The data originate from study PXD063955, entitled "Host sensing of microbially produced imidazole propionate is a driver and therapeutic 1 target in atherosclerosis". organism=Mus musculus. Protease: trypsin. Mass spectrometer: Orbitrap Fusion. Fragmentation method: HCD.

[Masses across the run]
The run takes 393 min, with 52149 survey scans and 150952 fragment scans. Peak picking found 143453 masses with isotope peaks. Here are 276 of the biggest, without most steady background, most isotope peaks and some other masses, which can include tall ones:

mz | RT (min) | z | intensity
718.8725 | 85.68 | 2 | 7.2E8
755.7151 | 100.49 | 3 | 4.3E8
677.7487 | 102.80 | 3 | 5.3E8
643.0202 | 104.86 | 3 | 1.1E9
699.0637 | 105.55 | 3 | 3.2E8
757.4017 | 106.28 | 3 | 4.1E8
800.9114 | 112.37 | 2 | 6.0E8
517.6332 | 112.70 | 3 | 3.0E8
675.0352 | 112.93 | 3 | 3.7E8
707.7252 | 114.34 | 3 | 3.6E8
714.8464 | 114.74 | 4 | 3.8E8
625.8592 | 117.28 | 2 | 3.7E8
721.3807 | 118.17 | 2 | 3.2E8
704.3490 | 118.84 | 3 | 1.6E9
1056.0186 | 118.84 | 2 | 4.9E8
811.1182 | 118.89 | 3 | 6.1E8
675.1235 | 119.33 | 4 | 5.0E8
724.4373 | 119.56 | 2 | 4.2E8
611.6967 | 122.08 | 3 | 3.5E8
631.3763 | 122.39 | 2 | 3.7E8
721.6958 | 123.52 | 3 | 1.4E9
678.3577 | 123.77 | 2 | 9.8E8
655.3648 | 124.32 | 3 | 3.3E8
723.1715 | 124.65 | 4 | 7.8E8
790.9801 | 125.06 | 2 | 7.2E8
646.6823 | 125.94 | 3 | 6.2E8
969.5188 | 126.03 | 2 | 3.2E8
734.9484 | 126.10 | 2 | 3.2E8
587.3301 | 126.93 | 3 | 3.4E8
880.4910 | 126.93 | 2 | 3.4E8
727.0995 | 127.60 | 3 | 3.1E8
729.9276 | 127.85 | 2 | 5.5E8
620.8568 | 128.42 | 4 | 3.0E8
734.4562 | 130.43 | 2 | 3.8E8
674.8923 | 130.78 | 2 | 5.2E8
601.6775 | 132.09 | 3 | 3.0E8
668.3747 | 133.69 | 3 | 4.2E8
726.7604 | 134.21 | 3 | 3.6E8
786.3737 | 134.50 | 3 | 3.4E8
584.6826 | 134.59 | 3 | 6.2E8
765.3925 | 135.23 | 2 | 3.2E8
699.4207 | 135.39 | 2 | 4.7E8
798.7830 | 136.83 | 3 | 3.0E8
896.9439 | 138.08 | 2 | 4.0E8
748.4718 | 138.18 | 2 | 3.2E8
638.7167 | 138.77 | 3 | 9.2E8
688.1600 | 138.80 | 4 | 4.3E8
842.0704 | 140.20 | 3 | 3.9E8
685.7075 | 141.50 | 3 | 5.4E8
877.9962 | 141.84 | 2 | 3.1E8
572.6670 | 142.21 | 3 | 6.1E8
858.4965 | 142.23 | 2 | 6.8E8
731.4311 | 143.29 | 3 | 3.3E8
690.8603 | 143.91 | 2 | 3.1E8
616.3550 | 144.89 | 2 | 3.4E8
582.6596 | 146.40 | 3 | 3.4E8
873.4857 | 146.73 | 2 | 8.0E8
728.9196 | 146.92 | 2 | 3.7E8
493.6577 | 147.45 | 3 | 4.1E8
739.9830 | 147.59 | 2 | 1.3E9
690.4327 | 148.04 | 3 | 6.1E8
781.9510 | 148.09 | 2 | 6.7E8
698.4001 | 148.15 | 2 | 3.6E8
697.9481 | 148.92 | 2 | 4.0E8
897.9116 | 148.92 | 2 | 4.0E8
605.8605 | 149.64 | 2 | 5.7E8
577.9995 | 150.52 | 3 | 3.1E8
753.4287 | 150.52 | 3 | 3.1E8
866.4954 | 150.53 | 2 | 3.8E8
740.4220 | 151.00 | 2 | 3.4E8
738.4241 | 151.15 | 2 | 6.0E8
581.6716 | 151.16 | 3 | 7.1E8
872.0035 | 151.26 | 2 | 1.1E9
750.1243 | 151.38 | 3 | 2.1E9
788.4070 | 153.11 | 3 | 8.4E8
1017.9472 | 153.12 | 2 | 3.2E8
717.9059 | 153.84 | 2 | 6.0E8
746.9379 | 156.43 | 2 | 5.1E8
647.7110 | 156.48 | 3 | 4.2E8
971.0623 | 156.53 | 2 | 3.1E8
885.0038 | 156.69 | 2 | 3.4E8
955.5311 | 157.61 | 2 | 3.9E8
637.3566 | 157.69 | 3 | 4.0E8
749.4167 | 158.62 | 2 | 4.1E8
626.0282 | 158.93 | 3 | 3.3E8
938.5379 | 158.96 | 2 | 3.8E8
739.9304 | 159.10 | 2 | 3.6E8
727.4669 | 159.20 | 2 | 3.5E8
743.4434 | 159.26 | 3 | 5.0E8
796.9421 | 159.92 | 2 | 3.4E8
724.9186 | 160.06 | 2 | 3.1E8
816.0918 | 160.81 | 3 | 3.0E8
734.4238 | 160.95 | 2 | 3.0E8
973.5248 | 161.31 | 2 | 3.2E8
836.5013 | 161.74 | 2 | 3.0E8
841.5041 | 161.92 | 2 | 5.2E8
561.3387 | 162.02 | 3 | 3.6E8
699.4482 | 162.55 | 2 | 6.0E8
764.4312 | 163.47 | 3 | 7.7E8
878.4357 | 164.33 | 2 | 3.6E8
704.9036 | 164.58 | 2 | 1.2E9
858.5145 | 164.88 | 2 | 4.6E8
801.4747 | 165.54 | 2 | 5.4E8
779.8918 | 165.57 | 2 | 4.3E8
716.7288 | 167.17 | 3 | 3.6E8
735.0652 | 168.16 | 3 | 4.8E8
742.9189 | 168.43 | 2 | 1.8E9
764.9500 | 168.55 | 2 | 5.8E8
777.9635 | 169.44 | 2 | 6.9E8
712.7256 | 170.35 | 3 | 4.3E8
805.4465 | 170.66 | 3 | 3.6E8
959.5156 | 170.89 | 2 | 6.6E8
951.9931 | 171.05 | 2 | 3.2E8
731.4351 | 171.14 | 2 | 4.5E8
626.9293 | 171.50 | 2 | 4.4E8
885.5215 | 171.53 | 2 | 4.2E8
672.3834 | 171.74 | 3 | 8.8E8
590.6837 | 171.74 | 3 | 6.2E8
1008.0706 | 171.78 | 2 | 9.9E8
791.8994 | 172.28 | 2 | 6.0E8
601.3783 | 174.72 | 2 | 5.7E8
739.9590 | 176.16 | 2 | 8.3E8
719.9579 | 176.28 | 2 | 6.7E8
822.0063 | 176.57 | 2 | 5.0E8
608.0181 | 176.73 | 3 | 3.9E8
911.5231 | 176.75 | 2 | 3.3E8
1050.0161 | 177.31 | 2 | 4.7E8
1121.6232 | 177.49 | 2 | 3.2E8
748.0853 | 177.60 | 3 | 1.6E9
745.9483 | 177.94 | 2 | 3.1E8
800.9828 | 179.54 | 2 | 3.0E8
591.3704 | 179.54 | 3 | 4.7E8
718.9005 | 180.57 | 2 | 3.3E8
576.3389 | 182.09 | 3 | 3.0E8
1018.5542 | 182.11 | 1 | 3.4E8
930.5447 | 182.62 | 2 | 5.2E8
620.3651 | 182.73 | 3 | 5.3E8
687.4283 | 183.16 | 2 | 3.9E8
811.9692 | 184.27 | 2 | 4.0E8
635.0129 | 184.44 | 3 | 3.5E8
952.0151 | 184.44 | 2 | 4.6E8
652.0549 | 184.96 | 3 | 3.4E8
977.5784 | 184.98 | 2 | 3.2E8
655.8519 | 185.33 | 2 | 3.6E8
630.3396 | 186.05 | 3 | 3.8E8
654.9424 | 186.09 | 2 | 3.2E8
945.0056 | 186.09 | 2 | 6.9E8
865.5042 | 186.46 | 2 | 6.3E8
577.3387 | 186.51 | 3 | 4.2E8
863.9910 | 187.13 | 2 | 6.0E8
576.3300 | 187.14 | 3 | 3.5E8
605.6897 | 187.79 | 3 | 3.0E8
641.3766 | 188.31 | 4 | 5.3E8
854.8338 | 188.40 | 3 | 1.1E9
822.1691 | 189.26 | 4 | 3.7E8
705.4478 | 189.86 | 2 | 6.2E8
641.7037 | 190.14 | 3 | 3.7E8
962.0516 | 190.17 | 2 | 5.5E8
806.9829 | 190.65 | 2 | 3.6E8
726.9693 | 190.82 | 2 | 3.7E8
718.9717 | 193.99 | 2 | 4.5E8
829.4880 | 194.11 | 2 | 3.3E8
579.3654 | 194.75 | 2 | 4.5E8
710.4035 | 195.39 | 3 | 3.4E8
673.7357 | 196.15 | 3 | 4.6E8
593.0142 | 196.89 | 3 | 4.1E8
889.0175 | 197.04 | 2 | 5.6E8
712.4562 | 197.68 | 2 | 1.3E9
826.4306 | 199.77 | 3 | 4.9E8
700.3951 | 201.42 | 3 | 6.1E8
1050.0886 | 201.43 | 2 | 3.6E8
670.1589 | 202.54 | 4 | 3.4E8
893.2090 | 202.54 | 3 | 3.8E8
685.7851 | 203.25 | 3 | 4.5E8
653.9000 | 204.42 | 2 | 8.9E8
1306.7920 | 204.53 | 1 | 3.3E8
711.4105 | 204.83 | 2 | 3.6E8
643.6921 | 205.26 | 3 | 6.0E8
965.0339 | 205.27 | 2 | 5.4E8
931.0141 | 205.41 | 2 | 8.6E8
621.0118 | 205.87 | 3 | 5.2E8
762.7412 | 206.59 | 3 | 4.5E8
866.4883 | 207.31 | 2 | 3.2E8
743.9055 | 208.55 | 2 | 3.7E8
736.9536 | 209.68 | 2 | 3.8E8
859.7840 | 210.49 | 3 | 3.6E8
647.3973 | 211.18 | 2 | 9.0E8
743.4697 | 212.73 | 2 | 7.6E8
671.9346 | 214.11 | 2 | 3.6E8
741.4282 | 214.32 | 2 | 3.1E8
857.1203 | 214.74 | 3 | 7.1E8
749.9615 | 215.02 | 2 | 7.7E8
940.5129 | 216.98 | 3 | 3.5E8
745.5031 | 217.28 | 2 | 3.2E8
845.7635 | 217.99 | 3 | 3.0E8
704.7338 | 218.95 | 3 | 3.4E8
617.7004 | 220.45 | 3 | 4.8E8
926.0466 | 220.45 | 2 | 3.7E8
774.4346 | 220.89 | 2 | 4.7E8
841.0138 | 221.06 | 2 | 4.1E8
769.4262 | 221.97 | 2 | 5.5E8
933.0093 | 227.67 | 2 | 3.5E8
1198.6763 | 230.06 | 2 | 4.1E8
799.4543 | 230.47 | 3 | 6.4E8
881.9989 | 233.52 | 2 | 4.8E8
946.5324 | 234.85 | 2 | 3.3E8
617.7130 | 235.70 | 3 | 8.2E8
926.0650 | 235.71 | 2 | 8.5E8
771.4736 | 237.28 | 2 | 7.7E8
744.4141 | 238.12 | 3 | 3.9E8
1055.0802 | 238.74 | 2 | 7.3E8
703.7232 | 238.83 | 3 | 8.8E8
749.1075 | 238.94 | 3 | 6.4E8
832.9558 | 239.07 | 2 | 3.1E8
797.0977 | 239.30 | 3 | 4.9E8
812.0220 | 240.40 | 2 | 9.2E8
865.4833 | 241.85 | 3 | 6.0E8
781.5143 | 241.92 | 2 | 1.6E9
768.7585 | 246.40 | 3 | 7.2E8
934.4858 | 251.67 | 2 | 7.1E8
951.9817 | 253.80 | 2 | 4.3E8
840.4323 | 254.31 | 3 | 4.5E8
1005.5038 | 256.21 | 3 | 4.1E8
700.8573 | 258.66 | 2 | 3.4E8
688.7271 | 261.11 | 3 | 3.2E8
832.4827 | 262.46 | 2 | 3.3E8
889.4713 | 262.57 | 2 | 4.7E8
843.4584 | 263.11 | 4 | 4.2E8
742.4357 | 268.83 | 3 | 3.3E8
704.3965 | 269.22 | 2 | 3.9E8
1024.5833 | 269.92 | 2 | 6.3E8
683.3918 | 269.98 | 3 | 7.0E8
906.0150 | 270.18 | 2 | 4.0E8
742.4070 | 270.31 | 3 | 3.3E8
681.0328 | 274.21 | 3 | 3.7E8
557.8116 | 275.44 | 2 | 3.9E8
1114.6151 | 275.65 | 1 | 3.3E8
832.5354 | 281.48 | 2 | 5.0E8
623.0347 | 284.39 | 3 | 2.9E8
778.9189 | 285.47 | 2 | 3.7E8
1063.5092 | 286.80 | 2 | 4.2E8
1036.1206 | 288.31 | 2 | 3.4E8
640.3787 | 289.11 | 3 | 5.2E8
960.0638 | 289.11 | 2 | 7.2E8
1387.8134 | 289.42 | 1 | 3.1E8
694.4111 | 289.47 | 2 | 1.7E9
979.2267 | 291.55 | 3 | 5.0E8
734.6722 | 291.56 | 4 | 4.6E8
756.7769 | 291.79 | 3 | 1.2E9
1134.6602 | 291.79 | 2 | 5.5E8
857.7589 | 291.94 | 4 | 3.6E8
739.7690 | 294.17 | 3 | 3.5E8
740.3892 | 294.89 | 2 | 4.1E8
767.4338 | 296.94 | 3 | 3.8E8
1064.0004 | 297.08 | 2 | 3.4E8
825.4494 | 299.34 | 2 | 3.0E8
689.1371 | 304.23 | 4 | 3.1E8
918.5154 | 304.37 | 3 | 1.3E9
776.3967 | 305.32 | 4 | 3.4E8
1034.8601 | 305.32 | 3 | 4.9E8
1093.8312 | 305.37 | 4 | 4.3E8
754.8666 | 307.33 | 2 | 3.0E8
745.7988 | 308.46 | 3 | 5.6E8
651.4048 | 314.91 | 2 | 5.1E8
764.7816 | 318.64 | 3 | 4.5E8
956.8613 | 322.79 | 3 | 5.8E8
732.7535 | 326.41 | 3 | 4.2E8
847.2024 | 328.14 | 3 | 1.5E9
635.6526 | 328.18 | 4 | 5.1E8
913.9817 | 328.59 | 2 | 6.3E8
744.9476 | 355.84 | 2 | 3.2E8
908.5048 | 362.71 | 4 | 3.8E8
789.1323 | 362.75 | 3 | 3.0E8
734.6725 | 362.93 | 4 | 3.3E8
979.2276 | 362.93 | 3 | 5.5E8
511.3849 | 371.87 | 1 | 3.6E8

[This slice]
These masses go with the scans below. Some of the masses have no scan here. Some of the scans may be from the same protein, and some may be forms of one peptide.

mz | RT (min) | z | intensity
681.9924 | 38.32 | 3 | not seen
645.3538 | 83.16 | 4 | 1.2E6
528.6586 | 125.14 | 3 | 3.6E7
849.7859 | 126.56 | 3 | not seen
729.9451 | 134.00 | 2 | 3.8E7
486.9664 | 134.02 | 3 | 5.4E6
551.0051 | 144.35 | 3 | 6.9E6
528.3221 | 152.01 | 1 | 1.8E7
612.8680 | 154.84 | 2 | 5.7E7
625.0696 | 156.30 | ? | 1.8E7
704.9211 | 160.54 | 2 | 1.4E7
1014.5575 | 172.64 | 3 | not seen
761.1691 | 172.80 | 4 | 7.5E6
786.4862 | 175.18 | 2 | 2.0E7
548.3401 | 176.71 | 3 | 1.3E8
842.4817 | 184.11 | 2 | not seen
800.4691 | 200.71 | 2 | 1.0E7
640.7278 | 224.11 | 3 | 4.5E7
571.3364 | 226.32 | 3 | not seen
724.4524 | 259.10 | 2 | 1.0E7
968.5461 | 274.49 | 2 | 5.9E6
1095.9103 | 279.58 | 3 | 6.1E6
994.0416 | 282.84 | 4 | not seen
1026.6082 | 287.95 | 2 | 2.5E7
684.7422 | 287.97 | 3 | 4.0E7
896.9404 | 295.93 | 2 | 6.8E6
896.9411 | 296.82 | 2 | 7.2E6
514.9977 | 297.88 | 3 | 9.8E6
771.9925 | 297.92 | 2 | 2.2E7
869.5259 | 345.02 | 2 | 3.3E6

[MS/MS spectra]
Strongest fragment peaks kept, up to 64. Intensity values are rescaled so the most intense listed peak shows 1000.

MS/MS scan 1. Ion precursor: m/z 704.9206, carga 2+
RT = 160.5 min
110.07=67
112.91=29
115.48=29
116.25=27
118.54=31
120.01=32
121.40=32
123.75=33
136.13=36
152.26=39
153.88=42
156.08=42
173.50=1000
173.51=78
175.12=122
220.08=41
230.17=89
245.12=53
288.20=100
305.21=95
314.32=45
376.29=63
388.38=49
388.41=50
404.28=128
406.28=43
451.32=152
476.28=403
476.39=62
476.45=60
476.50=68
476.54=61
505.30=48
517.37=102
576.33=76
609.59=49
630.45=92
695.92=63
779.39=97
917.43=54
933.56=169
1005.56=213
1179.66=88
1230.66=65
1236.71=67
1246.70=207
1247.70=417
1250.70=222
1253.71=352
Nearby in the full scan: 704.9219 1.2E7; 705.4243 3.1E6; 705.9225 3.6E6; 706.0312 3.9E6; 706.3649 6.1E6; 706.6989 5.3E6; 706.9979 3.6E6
Proposed sequence: [TMTpro]-VLISTDLTSR (very strong, 99%)
From: Probable ATP-dependent RNA helicase DDX20 (Ddx20, Q9JJY4)
Identified fragments: y1 175.12, y4 476.28, y7 779.39, y9 1005.56, b1 404.28, b2 517.37, b3 630.45, b6 933.56, y2-NH3 245.12, a1 376.29, precursor-H2O++ 695.92, tag ion 305.21

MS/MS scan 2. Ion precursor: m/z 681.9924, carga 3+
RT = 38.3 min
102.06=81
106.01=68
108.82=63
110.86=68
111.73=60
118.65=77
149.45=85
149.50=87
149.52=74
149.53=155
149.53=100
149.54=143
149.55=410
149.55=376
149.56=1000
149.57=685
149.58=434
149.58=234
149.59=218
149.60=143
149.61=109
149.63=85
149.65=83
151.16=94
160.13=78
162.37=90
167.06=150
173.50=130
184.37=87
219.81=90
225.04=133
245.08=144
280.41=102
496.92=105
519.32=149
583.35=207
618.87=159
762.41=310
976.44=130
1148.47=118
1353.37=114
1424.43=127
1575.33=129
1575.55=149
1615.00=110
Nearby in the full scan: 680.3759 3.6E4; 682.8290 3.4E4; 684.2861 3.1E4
Proposed sequence: [TMTpro]-K[TMTpro]GQ[Deamidated]GGAGAGDDEEED (moderate, 70%)
From: Small ribosomal subunit protein uS4 (Rps9, Q6ZWN5), if the peptide is right
Identified fragments: b5++ 519.32, b7++ 583.35, b8++ 618.87, b11++ 762.41, y2-H2O 245.08, imm E 102.06

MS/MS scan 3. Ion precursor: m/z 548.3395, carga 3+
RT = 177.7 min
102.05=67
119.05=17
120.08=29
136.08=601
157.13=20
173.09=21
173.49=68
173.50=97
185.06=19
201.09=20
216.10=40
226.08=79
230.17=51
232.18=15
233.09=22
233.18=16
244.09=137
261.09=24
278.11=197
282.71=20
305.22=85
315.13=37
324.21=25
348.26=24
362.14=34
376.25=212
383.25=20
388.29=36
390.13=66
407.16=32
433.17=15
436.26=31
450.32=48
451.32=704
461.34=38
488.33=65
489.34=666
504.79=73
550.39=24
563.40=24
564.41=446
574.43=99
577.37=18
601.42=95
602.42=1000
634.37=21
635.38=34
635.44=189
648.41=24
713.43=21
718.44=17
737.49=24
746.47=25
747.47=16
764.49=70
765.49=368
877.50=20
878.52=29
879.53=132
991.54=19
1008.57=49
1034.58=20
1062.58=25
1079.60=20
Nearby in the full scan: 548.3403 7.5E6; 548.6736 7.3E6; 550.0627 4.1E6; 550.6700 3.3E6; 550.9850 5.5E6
Proposed sequence: [TMTpro]-ALIYNEALK[TMTpro] (very strong, 99%)
From: Protein S100-A6 (S100a6, P14069)
Identified fragments: y1 451.32, y2 564.41, y2++ 282.71, y3 635.44, y4 764.49, y5 878.52, b1 376.25, b2 489.34, b3 602.42, b4 765.49, b5 879.53, b6 1008.57, b7 1079.60, y4-H2O 746.47, b6-NH3 991.54, b7-NH3 1062.58, a1 348.26, a2 461.34, a3 574.43, a4 737.49, EA-CO internal 173.09, EA internal 201.09, NE-CO internal 216.10, NE-H2O internal 226.08, NE internal 244.09, YN internal 278.11, NEA internal 315.13, YNE internal 407.16, imm E 102.05, imm Y 136.08, tag ion 305.22

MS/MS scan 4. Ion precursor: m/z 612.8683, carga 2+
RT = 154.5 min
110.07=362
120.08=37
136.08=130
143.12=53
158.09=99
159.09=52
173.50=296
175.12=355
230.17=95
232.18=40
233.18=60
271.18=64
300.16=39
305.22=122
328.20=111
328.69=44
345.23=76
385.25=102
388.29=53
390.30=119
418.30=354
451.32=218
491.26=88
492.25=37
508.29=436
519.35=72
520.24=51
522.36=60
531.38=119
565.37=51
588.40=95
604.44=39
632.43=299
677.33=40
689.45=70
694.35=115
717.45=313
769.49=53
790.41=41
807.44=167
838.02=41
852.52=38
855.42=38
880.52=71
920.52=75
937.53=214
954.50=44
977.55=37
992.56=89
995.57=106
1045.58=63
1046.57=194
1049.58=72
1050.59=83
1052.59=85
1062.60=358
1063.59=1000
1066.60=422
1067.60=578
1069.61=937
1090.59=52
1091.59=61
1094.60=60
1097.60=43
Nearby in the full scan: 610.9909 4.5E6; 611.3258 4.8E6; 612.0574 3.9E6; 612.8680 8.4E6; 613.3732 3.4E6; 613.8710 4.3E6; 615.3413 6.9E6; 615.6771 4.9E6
Proposed sequence: [TMTpro]-LIGEYGLR (very strong, 99%)
From: Small ribosomal subunit protein uS4 (Rps9, Q6ZWN5)
Identified fragments: y1 175.12, y3 345.23, y4 508.29, y6 694.35, y7 807.44, b1 418.30, b2 531.38, b3 588.40, b4 717.45, b5 880.52, b6 937.53, y1-NH3 158.09, y2-NH3 271.18, y3-NH3 328.20, y4-NH3 491.26, y6-NH3 677.33, y7-NH3 790.41, a1 390.30, a4 689.45, a5 852.52, IGE internal 300.16, imm Y 136.08, tag ion 305.22

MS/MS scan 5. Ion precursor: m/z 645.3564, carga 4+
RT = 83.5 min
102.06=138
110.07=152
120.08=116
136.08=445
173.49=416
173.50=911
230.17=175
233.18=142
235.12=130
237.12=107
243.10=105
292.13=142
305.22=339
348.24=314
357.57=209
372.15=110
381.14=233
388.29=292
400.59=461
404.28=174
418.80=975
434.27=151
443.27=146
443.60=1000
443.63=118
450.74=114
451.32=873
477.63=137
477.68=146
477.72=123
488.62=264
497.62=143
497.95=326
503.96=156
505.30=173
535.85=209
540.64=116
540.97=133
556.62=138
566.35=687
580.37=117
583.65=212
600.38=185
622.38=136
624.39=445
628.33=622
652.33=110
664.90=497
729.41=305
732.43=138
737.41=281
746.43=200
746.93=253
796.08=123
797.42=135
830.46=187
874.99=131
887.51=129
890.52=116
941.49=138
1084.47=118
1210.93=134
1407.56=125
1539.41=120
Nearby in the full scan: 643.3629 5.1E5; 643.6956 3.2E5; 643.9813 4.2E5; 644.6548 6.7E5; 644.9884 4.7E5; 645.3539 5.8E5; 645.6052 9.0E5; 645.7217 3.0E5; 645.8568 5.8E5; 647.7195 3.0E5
Proposed sequence: [TMTpro]-VK[TMTpro]PHEEYQETYDK[TMTpro] (very strong, 99%)
From: H/ACA ribonucleoprotein complex subunit 2 (Nhp2, Q9CRB2)
Identified fragments: y1 451.32, y2 566.35, y3 729.41, y4 830.46, b1 404.28, b2++ 418.80, b4++ 535.85, b4+++ 357.57, b5++ 600.38, b5+++ 400.59, b6++ 664.90, b6+++ 443.60, b7++ 746.43, b7+++ 497.95, b8+++ 540.64, b9++ 874.99, b9+++ 583.65, y5-H2O 941.49, PH internal 235.12, YQ internal 292.13, imm E 102.06, imm H 110.07, imm Y 136.08, tag ion 305.22, b8+++ 13C 540.97, b7++ 13C 746.93

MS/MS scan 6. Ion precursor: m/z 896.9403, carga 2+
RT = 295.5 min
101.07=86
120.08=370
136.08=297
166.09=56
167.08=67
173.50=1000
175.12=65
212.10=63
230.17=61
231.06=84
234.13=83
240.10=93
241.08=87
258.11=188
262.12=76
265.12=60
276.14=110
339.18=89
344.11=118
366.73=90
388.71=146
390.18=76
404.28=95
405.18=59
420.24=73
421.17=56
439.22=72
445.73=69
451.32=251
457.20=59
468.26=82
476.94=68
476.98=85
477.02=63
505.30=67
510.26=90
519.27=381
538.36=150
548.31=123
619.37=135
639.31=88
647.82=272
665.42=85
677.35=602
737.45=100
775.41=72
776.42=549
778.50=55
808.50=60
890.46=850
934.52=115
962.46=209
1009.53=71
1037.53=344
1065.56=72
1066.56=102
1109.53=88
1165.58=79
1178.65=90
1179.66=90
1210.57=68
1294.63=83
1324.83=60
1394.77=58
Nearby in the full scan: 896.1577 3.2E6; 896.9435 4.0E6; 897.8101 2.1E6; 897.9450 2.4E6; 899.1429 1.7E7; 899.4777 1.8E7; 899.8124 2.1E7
Proposed sequence: [TMTpro]-DQEVNFQEYVAF (very strong, 99%)
From: Protein S100-A6 (S100a6, P14069)
Identified fragments: y1 166.09, b1 420.24, b2 548.31, b3 677.35, b4 776.42, b5 890.46, b6 1037.53, b7 1165.58, b8 1294.63, a6 1009.53, NFQ internal 390.18, FQE internal 405.18, QEY internal 421.17, imm Q 101.07, imm F 120.08, imm Y 136.08

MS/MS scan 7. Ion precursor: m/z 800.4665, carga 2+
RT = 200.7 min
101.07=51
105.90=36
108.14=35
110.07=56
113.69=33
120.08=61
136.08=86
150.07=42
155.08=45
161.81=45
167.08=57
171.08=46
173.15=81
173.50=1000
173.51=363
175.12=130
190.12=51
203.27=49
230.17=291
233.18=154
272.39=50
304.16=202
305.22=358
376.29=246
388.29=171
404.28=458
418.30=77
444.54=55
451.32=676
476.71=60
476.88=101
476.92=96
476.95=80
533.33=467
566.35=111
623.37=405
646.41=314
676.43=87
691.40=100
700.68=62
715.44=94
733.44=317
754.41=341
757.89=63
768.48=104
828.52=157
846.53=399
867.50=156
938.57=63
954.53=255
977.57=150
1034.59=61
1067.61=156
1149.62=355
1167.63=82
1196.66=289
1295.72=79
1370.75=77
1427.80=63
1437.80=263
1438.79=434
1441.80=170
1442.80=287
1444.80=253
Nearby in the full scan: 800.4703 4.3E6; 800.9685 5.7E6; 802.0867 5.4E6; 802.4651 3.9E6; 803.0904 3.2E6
Proposed sequence: [TMTpro]-VELSLMGDK[TMTpro] (very strong, 99%)
From: A-kinase anchor protein 1, mitochondrial (Akap1, O08715)
Identified fragments: y1 451.32, y2 566.35, y3 623.37, y4 754.41, y5 867.50, y6 954.53, y7 1067.61, y8 1196.66, b1 404.28, b2 533.33, b3 646.41, b4 733.44, b5 846.53, b6 977.57, b7 1034.59, b8 1149.62, b4-H2O 715.44, b5-H2O 828.52, a1 376.29, tag ion 305.22

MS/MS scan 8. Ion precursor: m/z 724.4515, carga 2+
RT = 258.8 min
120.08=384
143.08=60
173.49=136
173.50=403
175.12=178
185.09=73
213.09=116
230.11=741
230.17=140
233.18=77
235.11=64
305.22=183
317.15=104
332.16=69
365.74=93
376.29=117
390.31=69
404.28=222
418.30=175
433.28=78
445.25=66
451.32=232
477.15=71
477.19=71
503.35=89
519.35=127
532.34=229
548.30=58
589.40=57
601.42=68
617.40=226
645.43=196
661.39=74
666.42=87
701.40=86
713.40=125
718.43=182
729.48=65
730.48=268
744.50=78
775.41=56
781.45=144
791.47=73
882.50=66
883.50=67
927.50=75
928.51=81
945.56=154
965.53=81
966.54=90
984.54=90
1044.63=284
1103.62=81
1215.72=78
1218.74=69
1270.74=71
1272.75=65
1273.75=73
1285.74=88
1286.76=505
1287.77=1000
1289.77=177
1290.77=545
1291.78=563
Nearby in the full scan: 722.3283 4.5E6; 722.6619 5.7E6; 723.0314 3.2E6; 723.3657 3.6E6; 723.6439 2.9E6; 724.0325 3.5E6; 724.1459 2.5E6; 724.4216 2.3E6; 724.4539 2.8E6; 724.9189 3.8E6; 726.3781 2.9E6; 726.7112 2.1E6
Proposed sequence: [TMTpro]-VVNIPSFIVR (very strong, 99%)
From: Small ribosomal subunit protein uS4 (Rps9, Q6ZWN5)
Identified fragments: y1 175.12, y6 718.43, y8 945.56, y9 1044.63, b1 404.28, b2 503.35, b3 617.40, b4 730.48, y6-NH3 701.40, a1 376.29, a3 589.40, PSF internal 332.16, IPSF internal 445.25, imm F 120.08, tag ion 305.22

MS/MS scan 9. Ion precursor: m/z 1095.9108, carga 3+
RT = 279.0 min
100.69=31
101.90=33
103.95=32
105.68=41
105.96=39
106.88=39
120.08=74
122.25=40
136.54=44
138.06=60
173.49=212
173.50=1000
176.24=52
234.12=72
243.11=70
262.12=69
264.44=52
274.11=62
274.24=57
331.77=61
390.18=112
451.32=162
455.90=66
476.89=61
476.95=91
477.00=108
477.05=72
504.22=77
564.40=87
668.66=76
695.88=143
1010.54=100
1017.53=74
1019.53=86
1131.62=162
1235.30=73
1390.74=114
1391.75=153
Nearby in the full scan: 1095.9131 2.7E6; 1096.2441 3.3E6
Proposed sequence: unidentified

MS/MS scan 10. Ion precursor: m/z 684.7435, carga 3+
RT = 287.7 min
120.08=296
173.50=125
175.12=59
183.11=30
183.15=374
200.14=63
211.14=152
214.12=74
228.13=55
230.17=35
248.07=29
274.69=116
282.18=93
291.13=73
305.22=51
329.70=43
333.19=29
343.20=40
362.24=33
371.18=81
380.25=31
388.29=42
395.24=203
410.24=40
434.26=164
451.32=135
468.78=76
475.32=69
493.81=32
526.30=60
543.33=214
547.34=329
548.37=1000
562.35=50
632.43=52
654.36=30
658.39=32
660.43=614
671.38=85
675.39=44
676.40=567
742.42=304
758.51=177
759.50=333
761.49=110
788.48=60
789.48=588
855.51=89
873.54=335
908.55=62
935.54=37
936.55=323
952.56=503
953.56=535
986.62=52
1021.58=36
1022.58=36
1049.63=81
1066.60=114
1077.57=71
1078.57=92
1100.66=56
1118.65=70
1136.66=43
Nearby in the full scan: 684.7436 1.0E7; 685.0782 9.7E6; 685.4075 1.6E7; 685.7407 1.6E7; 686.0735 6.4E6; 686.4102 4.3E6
Proposed sequence: [TMTpro]-ELLVNLNPIAQPLASR (very strong, 99%)
From: H/ACA ribonucleoprotein complex subunit 2 (Nhp2, Q9CRB2)
Identified fragments: y1 175.12, y3 333.19, y5 543.33, y6 671.38, y7 742.42, y8 855.51, y9 952.56, y10 1066.60, b1 434.26, b2 547.34, b3 660.43, b4 759.50, b5 873.54, b6 986.62, b7 1100.66, y5-NH3 526.30, y6-NH3 654.36, y9-NH3 935.54, a3 632.43, PIA internal 282.18, PIAQ internal 410.24, tag ion 305.22, y9 13C 953.56

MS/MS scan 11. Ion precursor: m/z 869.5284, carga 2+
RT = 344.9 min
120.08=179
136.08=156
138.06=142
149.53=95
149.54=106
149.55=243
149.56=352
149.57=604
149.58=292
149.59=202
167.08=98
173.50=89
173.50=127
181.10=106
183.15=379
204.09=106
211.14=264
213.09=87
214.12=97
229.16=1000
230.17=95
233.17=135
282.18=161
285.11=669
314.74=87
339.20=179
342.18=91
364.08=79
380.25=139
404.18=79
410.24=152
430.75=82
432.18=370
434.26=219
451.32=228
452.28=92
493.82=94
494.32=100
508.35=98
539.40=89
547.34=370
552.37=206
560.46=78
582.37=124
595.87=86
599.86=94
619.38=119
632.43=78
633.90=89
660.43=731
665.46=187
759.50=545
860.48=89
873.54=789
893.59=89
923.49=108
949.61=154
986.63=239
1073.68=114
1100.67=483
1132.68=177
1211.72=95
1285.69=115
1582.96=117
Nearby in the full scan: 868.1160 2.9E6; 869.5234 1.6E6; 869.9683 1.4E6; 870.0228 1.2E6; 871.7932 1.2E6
Compared with scan 10, this peptide measures about 314.17 Da lighter. Recurring here: scan 10's b1, b2, b3, b4, b5, b6 and b7. Shifted by that mass: scan 10's y5 to 229.16 (y2 here).
Proposed sequence: [TMTpro]-ELLVNLNPIAQPL (very strong, 99%)
From: H/ACA ribonucleoprotein complex subunit 2 (Nhp2, Q9CRB2)
Identified fragments: y2 229.16, b1 434.26, b2 547.34, b3 660.43, b4 759.50, b5 873.54, b6 986.63, b7 1100.67, y2-H2O 211.14, y3-H2O 339.20, y4-H2O 410.24, a3 632.43, PIA internal 282.18, NLN internal 342.18

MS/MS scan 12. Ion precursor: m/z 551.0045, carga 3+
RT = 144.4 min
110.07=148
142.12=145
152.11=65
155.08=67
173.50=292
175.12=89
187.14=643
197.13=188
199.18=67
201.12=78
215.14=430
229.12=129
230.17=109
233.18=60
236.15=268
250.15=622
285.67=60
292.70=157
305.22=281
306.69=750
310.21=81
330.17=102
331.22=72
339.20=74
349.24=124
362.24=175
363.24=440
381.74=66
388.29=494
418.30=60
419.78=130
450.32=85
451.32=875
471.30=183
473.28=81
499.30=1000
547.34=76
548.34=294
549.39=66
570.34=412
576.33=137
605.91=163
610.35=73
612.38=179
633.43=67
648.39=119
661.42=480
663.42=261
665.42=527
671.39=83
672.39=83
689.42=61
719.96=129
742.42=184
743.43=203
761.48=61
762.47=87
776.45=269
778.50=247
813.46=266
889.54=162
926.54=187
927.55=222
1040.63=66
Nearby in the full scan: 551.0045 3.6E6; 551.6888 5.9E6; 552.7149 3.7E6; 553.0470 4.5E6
Proposed sequence: [TMTpro]-GHLLLAATPGLAGR (very strong, 99%)
From: Tapasin (Tapbp, Q9R233)
Identified fragments: y1 175.12, y5 473.28, y6 570.34, y6++ 285.67, y7 671.39, y8 742.42, y9 813.46, y10 926.54, b1 362.24, b2 499.30, b2++ 250.15, b3 612.38, b3++ 306.69, b4++ 363.24, b5++ 419.78, a2 471.30, PGLA internal 339.20, imm H 110.07, tag ion 305.22

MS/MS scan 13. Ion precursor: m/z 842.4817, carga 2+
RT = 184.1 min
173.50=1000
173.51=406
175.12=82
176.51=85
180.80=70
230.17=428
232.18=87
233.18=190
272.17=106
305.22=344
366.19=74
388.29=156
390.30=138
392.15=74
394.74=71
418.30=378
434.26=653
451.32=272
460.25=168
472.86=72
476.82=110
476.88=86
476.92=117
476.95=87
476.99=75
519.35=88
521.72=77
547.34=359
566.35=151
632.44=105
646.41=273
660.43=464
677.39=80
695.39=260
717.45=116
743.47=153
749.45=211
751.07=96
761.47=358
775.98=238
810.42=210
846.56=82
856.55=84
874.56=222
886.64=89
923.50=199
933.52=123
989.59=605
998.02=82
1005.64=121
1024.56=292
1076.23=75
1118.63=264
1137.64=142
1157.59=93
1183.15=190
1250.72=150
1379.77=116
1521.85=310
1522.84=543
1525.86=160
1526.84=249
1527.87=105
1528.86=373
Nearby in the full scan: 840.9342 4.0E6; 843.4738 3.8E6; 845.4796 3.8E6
Proposed sequence: [TMTpro]-ELLTLDEK[TMTpro]D (strong, 90%)
From: Small ribosomal subunit protein uS4 (Rps9, Q6ZWN5)
Identified fragments: y2 566.35, y3 695.39, y4 810.42, y5 923.50, y6 1024.56, y7 1137.64, y8 1250.72, b1 434.26, b2 547.34, b3 660.43, b4 761.47, b5 874.56, b6 989.59, b7 1118.63, b8++ 775.98, y3-H2O 677.39, b4-H2O 743.47, b5-H2O 856.55, a2 519.35, a3 632.44, tag ion 305.22

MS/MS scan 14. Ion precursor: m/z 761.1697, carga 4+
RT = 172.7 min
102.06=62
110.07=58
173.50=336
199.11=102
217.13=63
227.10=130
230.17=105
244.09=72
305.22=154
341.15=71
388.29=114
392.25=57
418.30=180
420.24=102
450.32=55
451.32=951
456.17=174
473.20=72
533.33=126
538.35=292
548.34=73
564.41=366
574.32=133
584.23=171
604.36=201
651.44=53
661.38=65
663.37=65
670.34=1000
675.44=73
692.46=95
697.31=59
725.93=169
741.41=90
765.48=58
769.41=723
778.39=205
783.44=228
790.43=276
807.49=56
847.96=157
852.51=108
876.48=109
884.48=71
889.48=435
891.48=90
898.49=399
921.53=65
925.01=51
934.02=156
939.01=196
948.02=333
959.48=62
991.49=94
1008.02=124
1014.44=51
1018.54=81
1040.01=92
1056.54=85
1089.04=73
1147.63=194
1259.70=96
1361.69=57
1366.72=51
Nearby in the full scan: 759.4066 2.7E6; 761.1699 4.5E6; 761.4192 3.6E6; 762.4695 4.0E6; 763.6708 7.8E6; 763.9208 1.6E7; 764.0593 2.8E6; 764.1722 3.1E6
Proposed sequence: [TMTpro]-DLAGELDK[TMTpro]DETVPENDQIK[TMTpro] (very strong, 99%)
From: A-kinase anchor protein 1, mitochondrial (Akap1, O08715)
Identified fragments: y1 451.32, y2 564.41, y3 692.46, y4 807.49, y5 921.53, y7 1147.63, y7++ 574.32, b1 420.24, b2 533.33, b3 604.36, b4 661.38, b5 790.43, b7 1018.54, b8++ 725.93, b9++ 783.44, b10++ 847.96, b11++ 898.49, b12++ 948.02, y3-NH3 675.44, b11-H2O++ 889.48, b12-H2O++ 939.01, a1 392.25, PE-CO internal 199.11, PE internal 227.10, EN internal 244.09, PEN internal 341.15, PEND internal 456.17, DK[TMTpro] internal 548.34, PENDQ internal 584.23, DK[TMTpro]D internal 663.37, PENDQI internal 697.31, imm E 102.06, tag ion 305.22
Probably mixed in: [TMTpro]-SYDVPPPPM[Oxidation]EPDHPFYSNISK[TMTpro]/4 at m/z 761.13, with y2 538.35, y3 651.44, b3 670.34, y4 765.48, b4 769.41, y5 852.51, y8 1259.70

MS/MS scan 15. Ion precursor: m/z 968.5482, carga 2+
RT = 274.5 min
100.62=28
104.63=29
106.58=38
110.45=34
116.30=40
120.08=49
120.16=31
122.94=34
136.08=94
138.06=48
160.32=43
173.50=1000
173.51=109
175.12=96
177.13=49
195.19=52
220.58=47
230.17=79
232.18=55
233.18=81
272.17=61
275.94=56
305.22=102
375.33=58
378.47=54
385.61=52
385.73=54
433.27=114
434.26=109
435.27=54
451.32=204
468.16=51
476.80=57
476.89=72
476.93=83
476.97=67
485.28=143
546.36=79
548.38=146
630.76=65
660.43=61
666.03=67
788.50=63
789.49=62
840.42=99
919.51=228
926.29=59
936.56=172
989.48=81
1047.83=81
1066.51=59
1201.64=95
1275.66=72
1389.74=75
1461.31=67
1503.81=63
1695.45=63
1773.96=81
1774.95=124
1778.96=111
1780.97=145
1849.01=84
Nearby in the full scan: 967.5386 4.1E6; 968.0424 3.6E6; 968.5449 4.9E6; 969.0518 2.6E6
Proposed sequence: [TMTpro]-QLIELDYLNPGSIR selected as M+1 (moderate, 80%)
From: Probable ATP-dependent RNA helicase DDX20 (Ddx20, Q9JJY4), if the peptide is right
Identified fragments: y1 175.12, y8 919.51, y12 1389.74, b1 433.27, b2 546.36, imm Y 136.08, tag ion 305.22

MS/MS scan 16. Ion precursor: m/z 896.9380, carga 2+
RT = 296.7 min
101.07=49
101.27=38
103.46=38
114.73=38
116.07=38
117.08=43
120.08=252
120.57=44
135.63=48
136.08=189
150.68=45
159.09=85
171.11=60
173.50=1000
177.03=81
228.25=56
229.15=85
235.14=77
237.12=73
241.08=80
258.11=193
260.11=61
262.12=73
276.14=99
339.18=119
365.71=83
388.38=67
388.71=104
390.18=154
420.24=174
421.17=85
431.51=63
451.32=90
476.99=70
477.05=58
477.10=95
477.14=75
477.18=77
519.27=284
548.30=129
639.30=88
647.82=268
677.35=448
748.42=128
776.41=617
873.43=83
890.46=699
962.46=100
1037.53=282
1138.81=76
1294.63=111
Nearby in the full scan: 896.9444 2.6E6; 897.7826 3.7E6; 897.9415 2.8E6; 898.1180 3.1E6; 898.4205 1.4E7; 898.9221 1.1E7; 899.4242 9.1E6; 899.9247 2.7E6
Same precursor as scan 6. Recurring here: that scan's b1, b2, b3, b4, b5, b6 and b8.
Proposed sequence: [TMTpro]-DQEVNFQEYVAF (very strong, 99%)
From: Protein S100-A6 (S100a6, P14069)
Identified fragments: y2 237.12, b1 420.24, b2 548.30, b3 677.35, b4 776.41, b5 890.46, b6 1037.53, b8 1294.63, b5-NH3 873.43, a4 748.42, VA internal 171.11, QE internal 258.11, NF internal 262.12, FQ internal 276.14, NFQ internal 390.18, QEY internal 421.17, imm Q 101.07, imm F 120.08, imm Y 136.08

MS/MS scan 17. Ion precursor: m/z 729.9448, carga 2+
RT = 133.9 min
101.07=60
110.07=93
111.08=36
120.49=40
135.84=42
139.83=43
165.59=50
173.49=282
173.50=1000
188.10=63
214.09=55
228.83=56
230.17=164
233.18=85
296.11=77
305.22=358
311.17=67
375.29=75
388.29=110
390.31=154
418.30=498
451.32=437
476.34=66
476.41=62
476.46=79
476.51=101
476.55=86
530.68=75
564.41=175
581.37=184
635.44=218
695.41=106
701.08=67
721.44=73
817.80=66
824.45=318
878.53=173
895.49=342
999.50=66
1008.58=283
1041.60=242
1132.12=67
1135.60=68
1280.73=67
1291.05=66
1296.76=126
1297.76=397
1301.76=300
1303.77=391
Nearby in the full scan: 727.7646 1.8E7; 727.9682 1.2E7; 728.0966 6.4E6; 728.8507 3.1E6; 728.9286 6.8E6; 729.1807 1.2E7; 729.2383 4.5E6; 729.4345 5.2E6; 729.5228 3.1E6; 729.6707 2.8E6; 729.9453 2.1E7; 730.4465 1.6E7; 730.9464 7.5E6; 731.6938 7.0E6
Relative to scan 3, the neutral mass is about 184.12 Da lighter. Shared peaks include scan 3's y1, y2, y3 and y5. Shifted by that mass: that scan's b3 to 418.30 (b1 here), b4 to 581.37 (b2 here), b5 to 695.41 (b3 here), b6 to 824.45 (b4 here), b7 to 895.49 (b5 here).
Proposed sequence: [TMTpro]-IYNEALK[TMTpro] (very strong, 99%)
From: Protein S100-A6 (S100a6, P14069)
Identified fragments: y1 451.32, y2 564.41, y3 635.44, y5 878.53, y6 1041.60, b1 418.30, b2 581.37, b3 695.41, b4 824.45, b5 895.49, b6 1008.58, a1 390.31, precursor-NH3++ 721.44, tag ion 305.22

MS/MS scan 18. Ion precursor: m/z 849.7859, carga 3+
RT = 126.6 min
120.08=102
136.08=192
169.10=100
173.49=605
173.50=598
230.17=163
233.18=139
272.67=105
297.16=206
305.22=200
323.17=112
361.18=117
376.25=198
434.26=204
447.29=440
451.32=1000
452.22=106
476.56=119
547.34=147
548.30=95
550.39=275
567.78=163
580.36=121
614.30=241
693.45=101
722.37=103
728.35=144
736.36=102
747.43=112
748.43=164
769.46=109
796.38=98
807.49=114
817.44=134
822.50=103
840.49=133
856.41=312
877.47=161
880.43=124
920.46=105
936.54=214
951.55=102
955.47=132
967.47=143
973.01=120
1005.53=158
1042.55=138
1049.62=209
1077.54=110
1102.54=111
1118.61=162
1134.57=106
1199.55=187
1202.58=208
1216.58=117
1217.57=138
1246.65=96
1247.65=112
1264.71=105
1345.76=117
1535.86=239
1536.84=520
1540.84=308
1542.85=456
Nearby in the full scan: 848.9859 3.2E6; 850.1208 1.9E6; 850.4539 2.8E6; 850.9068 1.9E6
Proposed sequence: [TMTpro]-AAPPQESGC[Carbamidomethyl]PAQLEEQVK[TMTpro] (very strong, 99%)
From: Probable ATP-dependent RNA helicase DDX20 (Ddx20, Q9JJY4)
Identified fragments: y1 451.32, y2 550.39, y4 807.49, y5 936.54, y6 1049.62, y9 1345.76, b1 376.25, b2 447.29, b5 769.46, b8 1042.55, b9 1202.58, y17-H2O++ 1077.54, PAQ internal 297.16, PPQ internal 323.17, PPQE internal 452.22, tag ion 305.22
Probably mixed in: [TMTpro]-ELAEQELEK[TMTpro]/2 at m/z 848.99, with b2 547.34, y2 580.36, y3 693.45, b4 747.43, y4 822.50, b8 1246.65

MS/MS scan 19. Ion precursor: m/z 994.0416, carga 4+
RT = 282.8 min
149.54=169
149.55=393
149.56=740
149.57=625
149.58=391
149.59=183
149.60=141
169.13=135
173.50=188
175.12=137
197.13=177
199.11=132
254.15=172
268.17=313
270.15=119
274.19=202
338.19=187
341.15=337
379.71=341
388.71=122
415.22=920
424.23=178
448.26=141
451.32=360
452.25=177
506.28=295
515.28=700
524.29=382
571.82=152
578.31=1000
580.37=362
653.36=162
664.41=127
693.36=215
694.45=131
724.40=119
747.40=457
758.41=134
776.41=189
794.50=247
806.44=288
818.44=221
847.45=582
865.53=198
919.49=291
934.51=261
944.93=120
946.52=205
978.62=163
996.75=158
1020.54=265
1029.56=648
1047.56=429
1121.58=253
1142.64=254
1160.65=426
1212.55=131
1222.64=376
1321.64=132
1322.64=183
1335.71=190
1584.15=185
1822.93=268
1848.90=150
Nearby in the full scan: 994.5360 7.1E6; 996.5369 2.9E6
Proposed sequence: [TMTpro]-DSAPTAVTIPVAPTVVNAAAPSTTTLTTTTAGTVSEVR (strong, 90%)
From: Protein phosphatase 1 regulatory subunit 12A (Ppp1r12a, Q9DBR7)
Identified fragments: y1 175.12, y2 274.19, y7 747.40, y8 818.44, y9 919.49, y10 1020.54, y11 1121.58, y12 1222.64, y13 1335.71, y18 1822.93, b3 578.31, b5 776.41, b6 847.45, b7 946.52, b8 1047.56, b9 1160.65, b5-H2O 758.41, b8-H2O 1029.56, b9-H2O 1142.64, PVA internal 268.17, APT internal 270.15
Probably mixed in: [TMTpro]-EQMIQGQDSPEPDQLLATLEK[TMTpro]/3 at m/z 993.52, with y1 451.32, y2 580.37, b3 693.36, y4 794.50, b4 806.44, y5 865.53, y6 978.62, b9 1321.64

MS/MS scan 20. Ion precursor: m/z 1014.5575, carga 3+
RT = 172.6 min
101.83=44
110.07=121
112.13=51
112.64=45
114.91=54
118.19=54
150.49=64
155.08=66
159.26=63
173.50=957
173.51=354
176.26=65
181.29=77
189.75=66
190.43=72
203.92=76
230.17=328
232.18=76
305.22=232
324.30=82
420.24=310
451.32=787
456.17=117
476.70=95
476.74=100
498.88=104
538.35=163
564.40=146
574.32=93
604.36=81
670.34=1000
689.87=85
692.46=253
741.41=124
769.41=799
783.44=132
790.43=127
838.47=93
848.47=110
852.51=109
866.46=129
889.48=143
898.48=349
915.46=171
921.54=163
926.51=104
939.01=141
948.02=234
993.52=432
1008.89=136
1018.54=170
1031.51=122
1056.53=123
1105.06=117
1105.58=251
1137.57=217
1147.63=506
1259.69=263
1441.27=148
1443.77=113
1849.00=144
The same neutral mass as scan 14, at another charge and at about the same time. Shared peaks include that scan's b11++, b12++, y1, y2, y3, y5, y7 and y7++.
Proposed sequence: [TMTpro]-DLAGELDK[TMTpro]DETVPENDQIK[TMTpro] (very strong, 99%)
From: A-kinase anchor protein 1, mitochondrial (Akap1, O08715)
Identified fragments: y1 451.32, y2 564.40, y3 692.46, y5 921.54, y7 1147.63, y7++ 574.32, b1 420.24, b3 604.36, b5 790.43, b7 1018.54, b9++ 783.44, b11++ 898.48, b12++ 948.02, b11-H2O++ 889.48, b12-H2O++ 939.01, precursor-NH3+++ 1008.89, PEND internal 456.17, tag ion 305.22
Probably mixed in: [TMTpro]-SYDVPPPPM[Oxidation]EPDHPFYSNISK[TMTpro]/3 at m/z 1014.52, with y2 538.35, b3 670.34, b4 769.41, y5 852.51, b5 866.46, y8 1259.69

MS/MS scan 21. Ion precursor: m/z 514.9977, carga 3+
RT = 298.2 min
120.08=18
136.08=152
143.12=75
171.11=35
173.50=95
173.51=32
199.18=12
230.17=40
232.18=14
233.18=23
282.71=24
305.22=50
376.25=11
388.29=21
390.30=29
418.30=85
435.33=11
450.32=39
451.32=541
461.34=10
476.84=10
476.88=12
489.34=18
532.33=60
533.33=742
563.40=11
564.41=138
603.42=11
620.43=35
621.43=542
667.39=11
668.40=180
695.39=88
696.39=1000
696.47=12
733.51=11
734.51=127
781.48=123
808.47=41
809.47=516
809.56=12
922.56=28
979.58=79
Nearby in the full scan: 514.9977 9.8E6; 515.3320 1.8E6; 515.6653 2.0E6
Proposed sequence: [TMTpro]-LDYILGLK[TMTpro] (very strong, 99%)
From: Small ribosomal subunit protein uS4 (Rps9, Q6ZWN5)
Identified fragments: y1 451.32, y2 564.41, y2++ 282.71, y3 621.43, y4 734.51, b1 418.30, b2 533.33, b3 696.39, b4 809.47, b5 922.56, b6 979.58, y3-H2O 603.42, a1 390.30, a3 668.40, a4 781.48, LG-CO internal 143.12, LG internal 171.11, imm Y 136.08, tag ion 305.22

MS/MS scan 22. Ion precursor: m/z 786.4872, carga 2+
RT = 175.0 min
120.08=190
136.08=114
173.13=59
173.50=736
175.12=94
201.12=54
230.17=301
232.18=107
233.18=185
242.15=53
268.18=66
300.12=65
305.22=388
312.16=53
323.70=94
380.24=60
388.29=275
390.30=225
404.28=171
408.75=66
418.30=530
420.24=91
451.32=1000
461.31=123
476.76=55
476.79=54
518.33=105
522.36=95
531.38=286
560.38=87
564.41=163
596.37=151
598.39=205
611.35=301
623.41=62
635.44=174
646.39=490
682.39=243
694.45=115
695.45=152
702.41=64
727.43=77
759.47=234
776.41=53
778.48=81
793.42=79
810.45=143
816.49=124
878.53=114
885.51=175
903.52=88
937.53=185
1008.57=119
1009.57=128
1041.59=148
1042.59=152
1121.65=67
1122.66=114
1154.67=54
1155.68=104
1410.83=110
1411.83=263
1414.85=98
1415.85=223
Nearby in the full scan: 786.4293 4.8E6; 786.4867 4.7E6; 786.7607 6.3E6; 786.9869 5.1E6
Relative to scan 3, the neutral mass is about 71.04 Da lighter. Recurring here: scan 3's y1, y2, y3 and y5. Moved by the same mass: that scan's b2 to 418.30 (b1 here), b3 to 531.38 (b2 here), b4 to 694.45 (b3 here), b6 to 937.53 (b5 here), b7 to 1008.57 (b6 here).
Proposed sequence: [TMTpro]-LIYNEALK[TMTpro] (very strong, 99%)
From: Protein S100-A6 (S100a6, P14069)
Identified fragments: y1 451.32, y2 564.41, y3 635.44, y5 878.53, y6 1041.59, y7 1154.67, b1 418.30, b2 531.38, b3 694.45, b5 937.53, b6 1008.57, b7 1121.65, a1 390.30, imm Y 136.08, tag ion 305.22, b6 13C 1009.57, y6 13C 1042.59

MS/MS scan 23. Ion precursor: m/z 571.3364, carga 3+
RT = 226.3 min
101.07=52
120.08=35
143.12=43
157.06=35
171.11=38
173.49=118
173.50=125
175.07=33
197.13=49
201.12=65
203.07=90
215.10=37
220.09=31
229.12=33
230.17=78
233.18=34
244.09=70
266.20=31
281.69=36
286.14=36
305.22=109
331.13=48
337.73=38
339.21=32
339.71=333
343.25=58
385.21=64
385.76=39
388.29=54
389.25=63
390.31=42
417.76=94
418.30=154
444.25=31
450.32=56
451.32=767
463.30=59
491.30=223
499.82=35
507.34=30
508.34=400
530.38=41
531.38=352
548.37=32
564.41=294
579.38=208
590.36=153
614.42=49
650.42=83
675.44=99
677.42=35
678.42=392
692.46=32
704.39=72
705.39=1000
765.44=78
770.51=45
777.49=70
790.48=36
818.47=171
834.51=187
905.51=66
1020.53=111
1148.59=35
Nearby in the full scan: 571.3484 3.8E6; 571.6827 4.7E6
Proposed sequence: [TMTpro]-WVDISDQLK[TMTpro] (very strong, 99%)
From: ADP-ribose pyrophosphatase, mitochondrial (Nudt9, Q8BVU5)
Identified fragments: y1 451.32, y2 564.41, y3 692.46, b1 491.30, b2 590.36, b3 705.39, b4 818.47, b5 905.51, b6 1020.53, b7 1148.59, y3-NH3 675.44, a1 463.30, a4 790.48, SD-CO internal 175.07, IS internal 201.12, SD internal 203.07, VD internal 215.10, DI internal 229.12, DQ internal 244.09, SDQ internal 331.13, imm Q 101.07, tag ion 305.22

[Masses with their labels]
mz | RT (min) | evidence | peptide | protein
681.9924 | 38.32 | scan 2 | [TMTpro]-K[TMTpro]GQ[Deamidated]GGAGAGDDEEED (uncertain) | Rps9, if the peptide is right
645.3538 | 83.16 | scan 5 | [TMTpro]-VK[TMTpro]PHEEYQETYDK[TMTpro] | Nhp2
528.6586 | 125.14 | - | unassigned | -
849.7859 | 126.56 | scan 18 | [TMTpro]-AAPPQESGC[Carbamidomethyl]PAQLEEQVK[TMTpro] | Ddx20
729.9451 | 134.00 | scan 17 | [TMTpro]-IYNEALK[TMTpro] | S100a6
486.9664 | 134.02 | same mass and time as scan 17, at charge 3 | [TMTpro]-IYNEALK[TMTpro] | S100a6
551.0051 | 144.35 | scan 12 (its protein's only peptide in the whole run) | [TMTpro]-GHLLLAATPGLAGR | Tapbp (rests on one peptide)
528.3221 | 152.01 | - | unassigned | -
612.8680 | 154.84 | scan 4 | [TMTpro]-LIGEYGLR | Rps9
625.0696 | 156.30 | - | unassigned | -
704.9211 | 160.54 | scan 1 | [TMTpro]-VLISTDLTSR | Ddx20
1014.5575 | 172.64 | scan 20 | [TMTpro]-DLAGELDK[TMTpro]DETVPENDQIK[TMTpro] | Akap1
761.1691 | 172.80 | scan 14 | [TMTpro]-DLAGELDK[TMTpro]DETVPENDQIK[TMTpro] | Akap1
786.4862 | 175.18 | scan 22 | [TMTpro]-LIYNEALK[TMTpro] | S100a6
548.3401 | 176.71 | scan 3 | [TMTpro]-ALIYNEALK[TMTpro] | S100a6
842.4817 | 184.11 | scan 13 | [TMTpro]-ELLTLDEK[TMTpro]D | Rps9
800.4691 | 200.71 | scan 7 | [TMTpro]-VELSLMGDK[TMTpro] | Akap1
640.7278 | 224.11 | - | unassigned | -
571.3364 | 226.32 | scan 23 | [TMTpro]-WVDISDQLK[TMTpro] | Nudt9
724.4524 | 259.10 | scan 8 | [TMTpro]-VVNIPSFIVR | Rps9
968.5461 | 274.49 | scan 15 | [TMTpro]-QLIELDYLNPGSIR selected as M+1 (uncertain) | Ddx20, if the peptide is right
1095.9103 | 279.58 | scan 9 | unassigned | -
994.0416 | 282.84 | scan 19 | [TMTpro]-DSAPTAVTIPVAPTVVNAAAPSTTTLTTTTAGTVSEVR | Ppp1r12a
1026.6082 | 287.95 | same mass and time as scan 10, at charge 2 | [TMTpro]-ELLVNLNPIAQPLASR | Nhp2
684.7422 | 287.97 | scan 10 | [TMTpro]-ELLVNLNPIAQPLASR | Nhp2
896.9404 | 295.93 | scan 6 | [TMTpro]-DQEVNFQEYVAF | S100a6
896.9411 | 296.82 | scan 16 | [TMTpro]-DQEVNFQEYVAF | S100a6
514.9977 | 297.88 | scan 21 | [TMTpro]-LDYILGLK[TMTpro] | Rps9
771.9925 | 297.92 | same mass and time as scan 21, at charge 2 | [TMTpro]-LDYILGLK[TMTpro] | Rps9
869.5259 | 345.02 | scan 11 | [TMTpro]-ELLVNLNPIAQPL | Nhp2

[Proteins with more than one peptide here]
- Scans 1 and 18: 2 peptides of Probable ATP-dependent RNA helicase DDX20 (Ddx20, Q9JJY4). These scans cover residues 363-372 and 530-547 of its 825 residues. Scan 15 may belong here too.
- Scans 3, 6, 16, 17 and 22: 4 peptides of Protein S100-A6 (S100a6, P14069). These scans cover residues 65-76 and 81-89 of its 89 residues.
- Scans 4, 8, 13 and 21: 4 peptides of Small ribosomal subunit protein uS4 (Rps9, Q6ZWN5). These scans cover residues 31-38, 59-67, 94-101 and 141-150 of its 194 residues. Scan 2 may belong here too.
- Scans 5, 10 and 11: 3 peptides of H/ACA ribonucleoprotein complex subunit 2 (Nhp2, Q9CRB2). These scans cover residues 26-41 and 129-141 of its 153 residues.
- Scans 7, 14 and 20: 2 peptides of A-kinase anchor protein 1, mitochondrial (Akap1, O08715). These scans cover residues 127-135 and 289-307 of its 857 residues.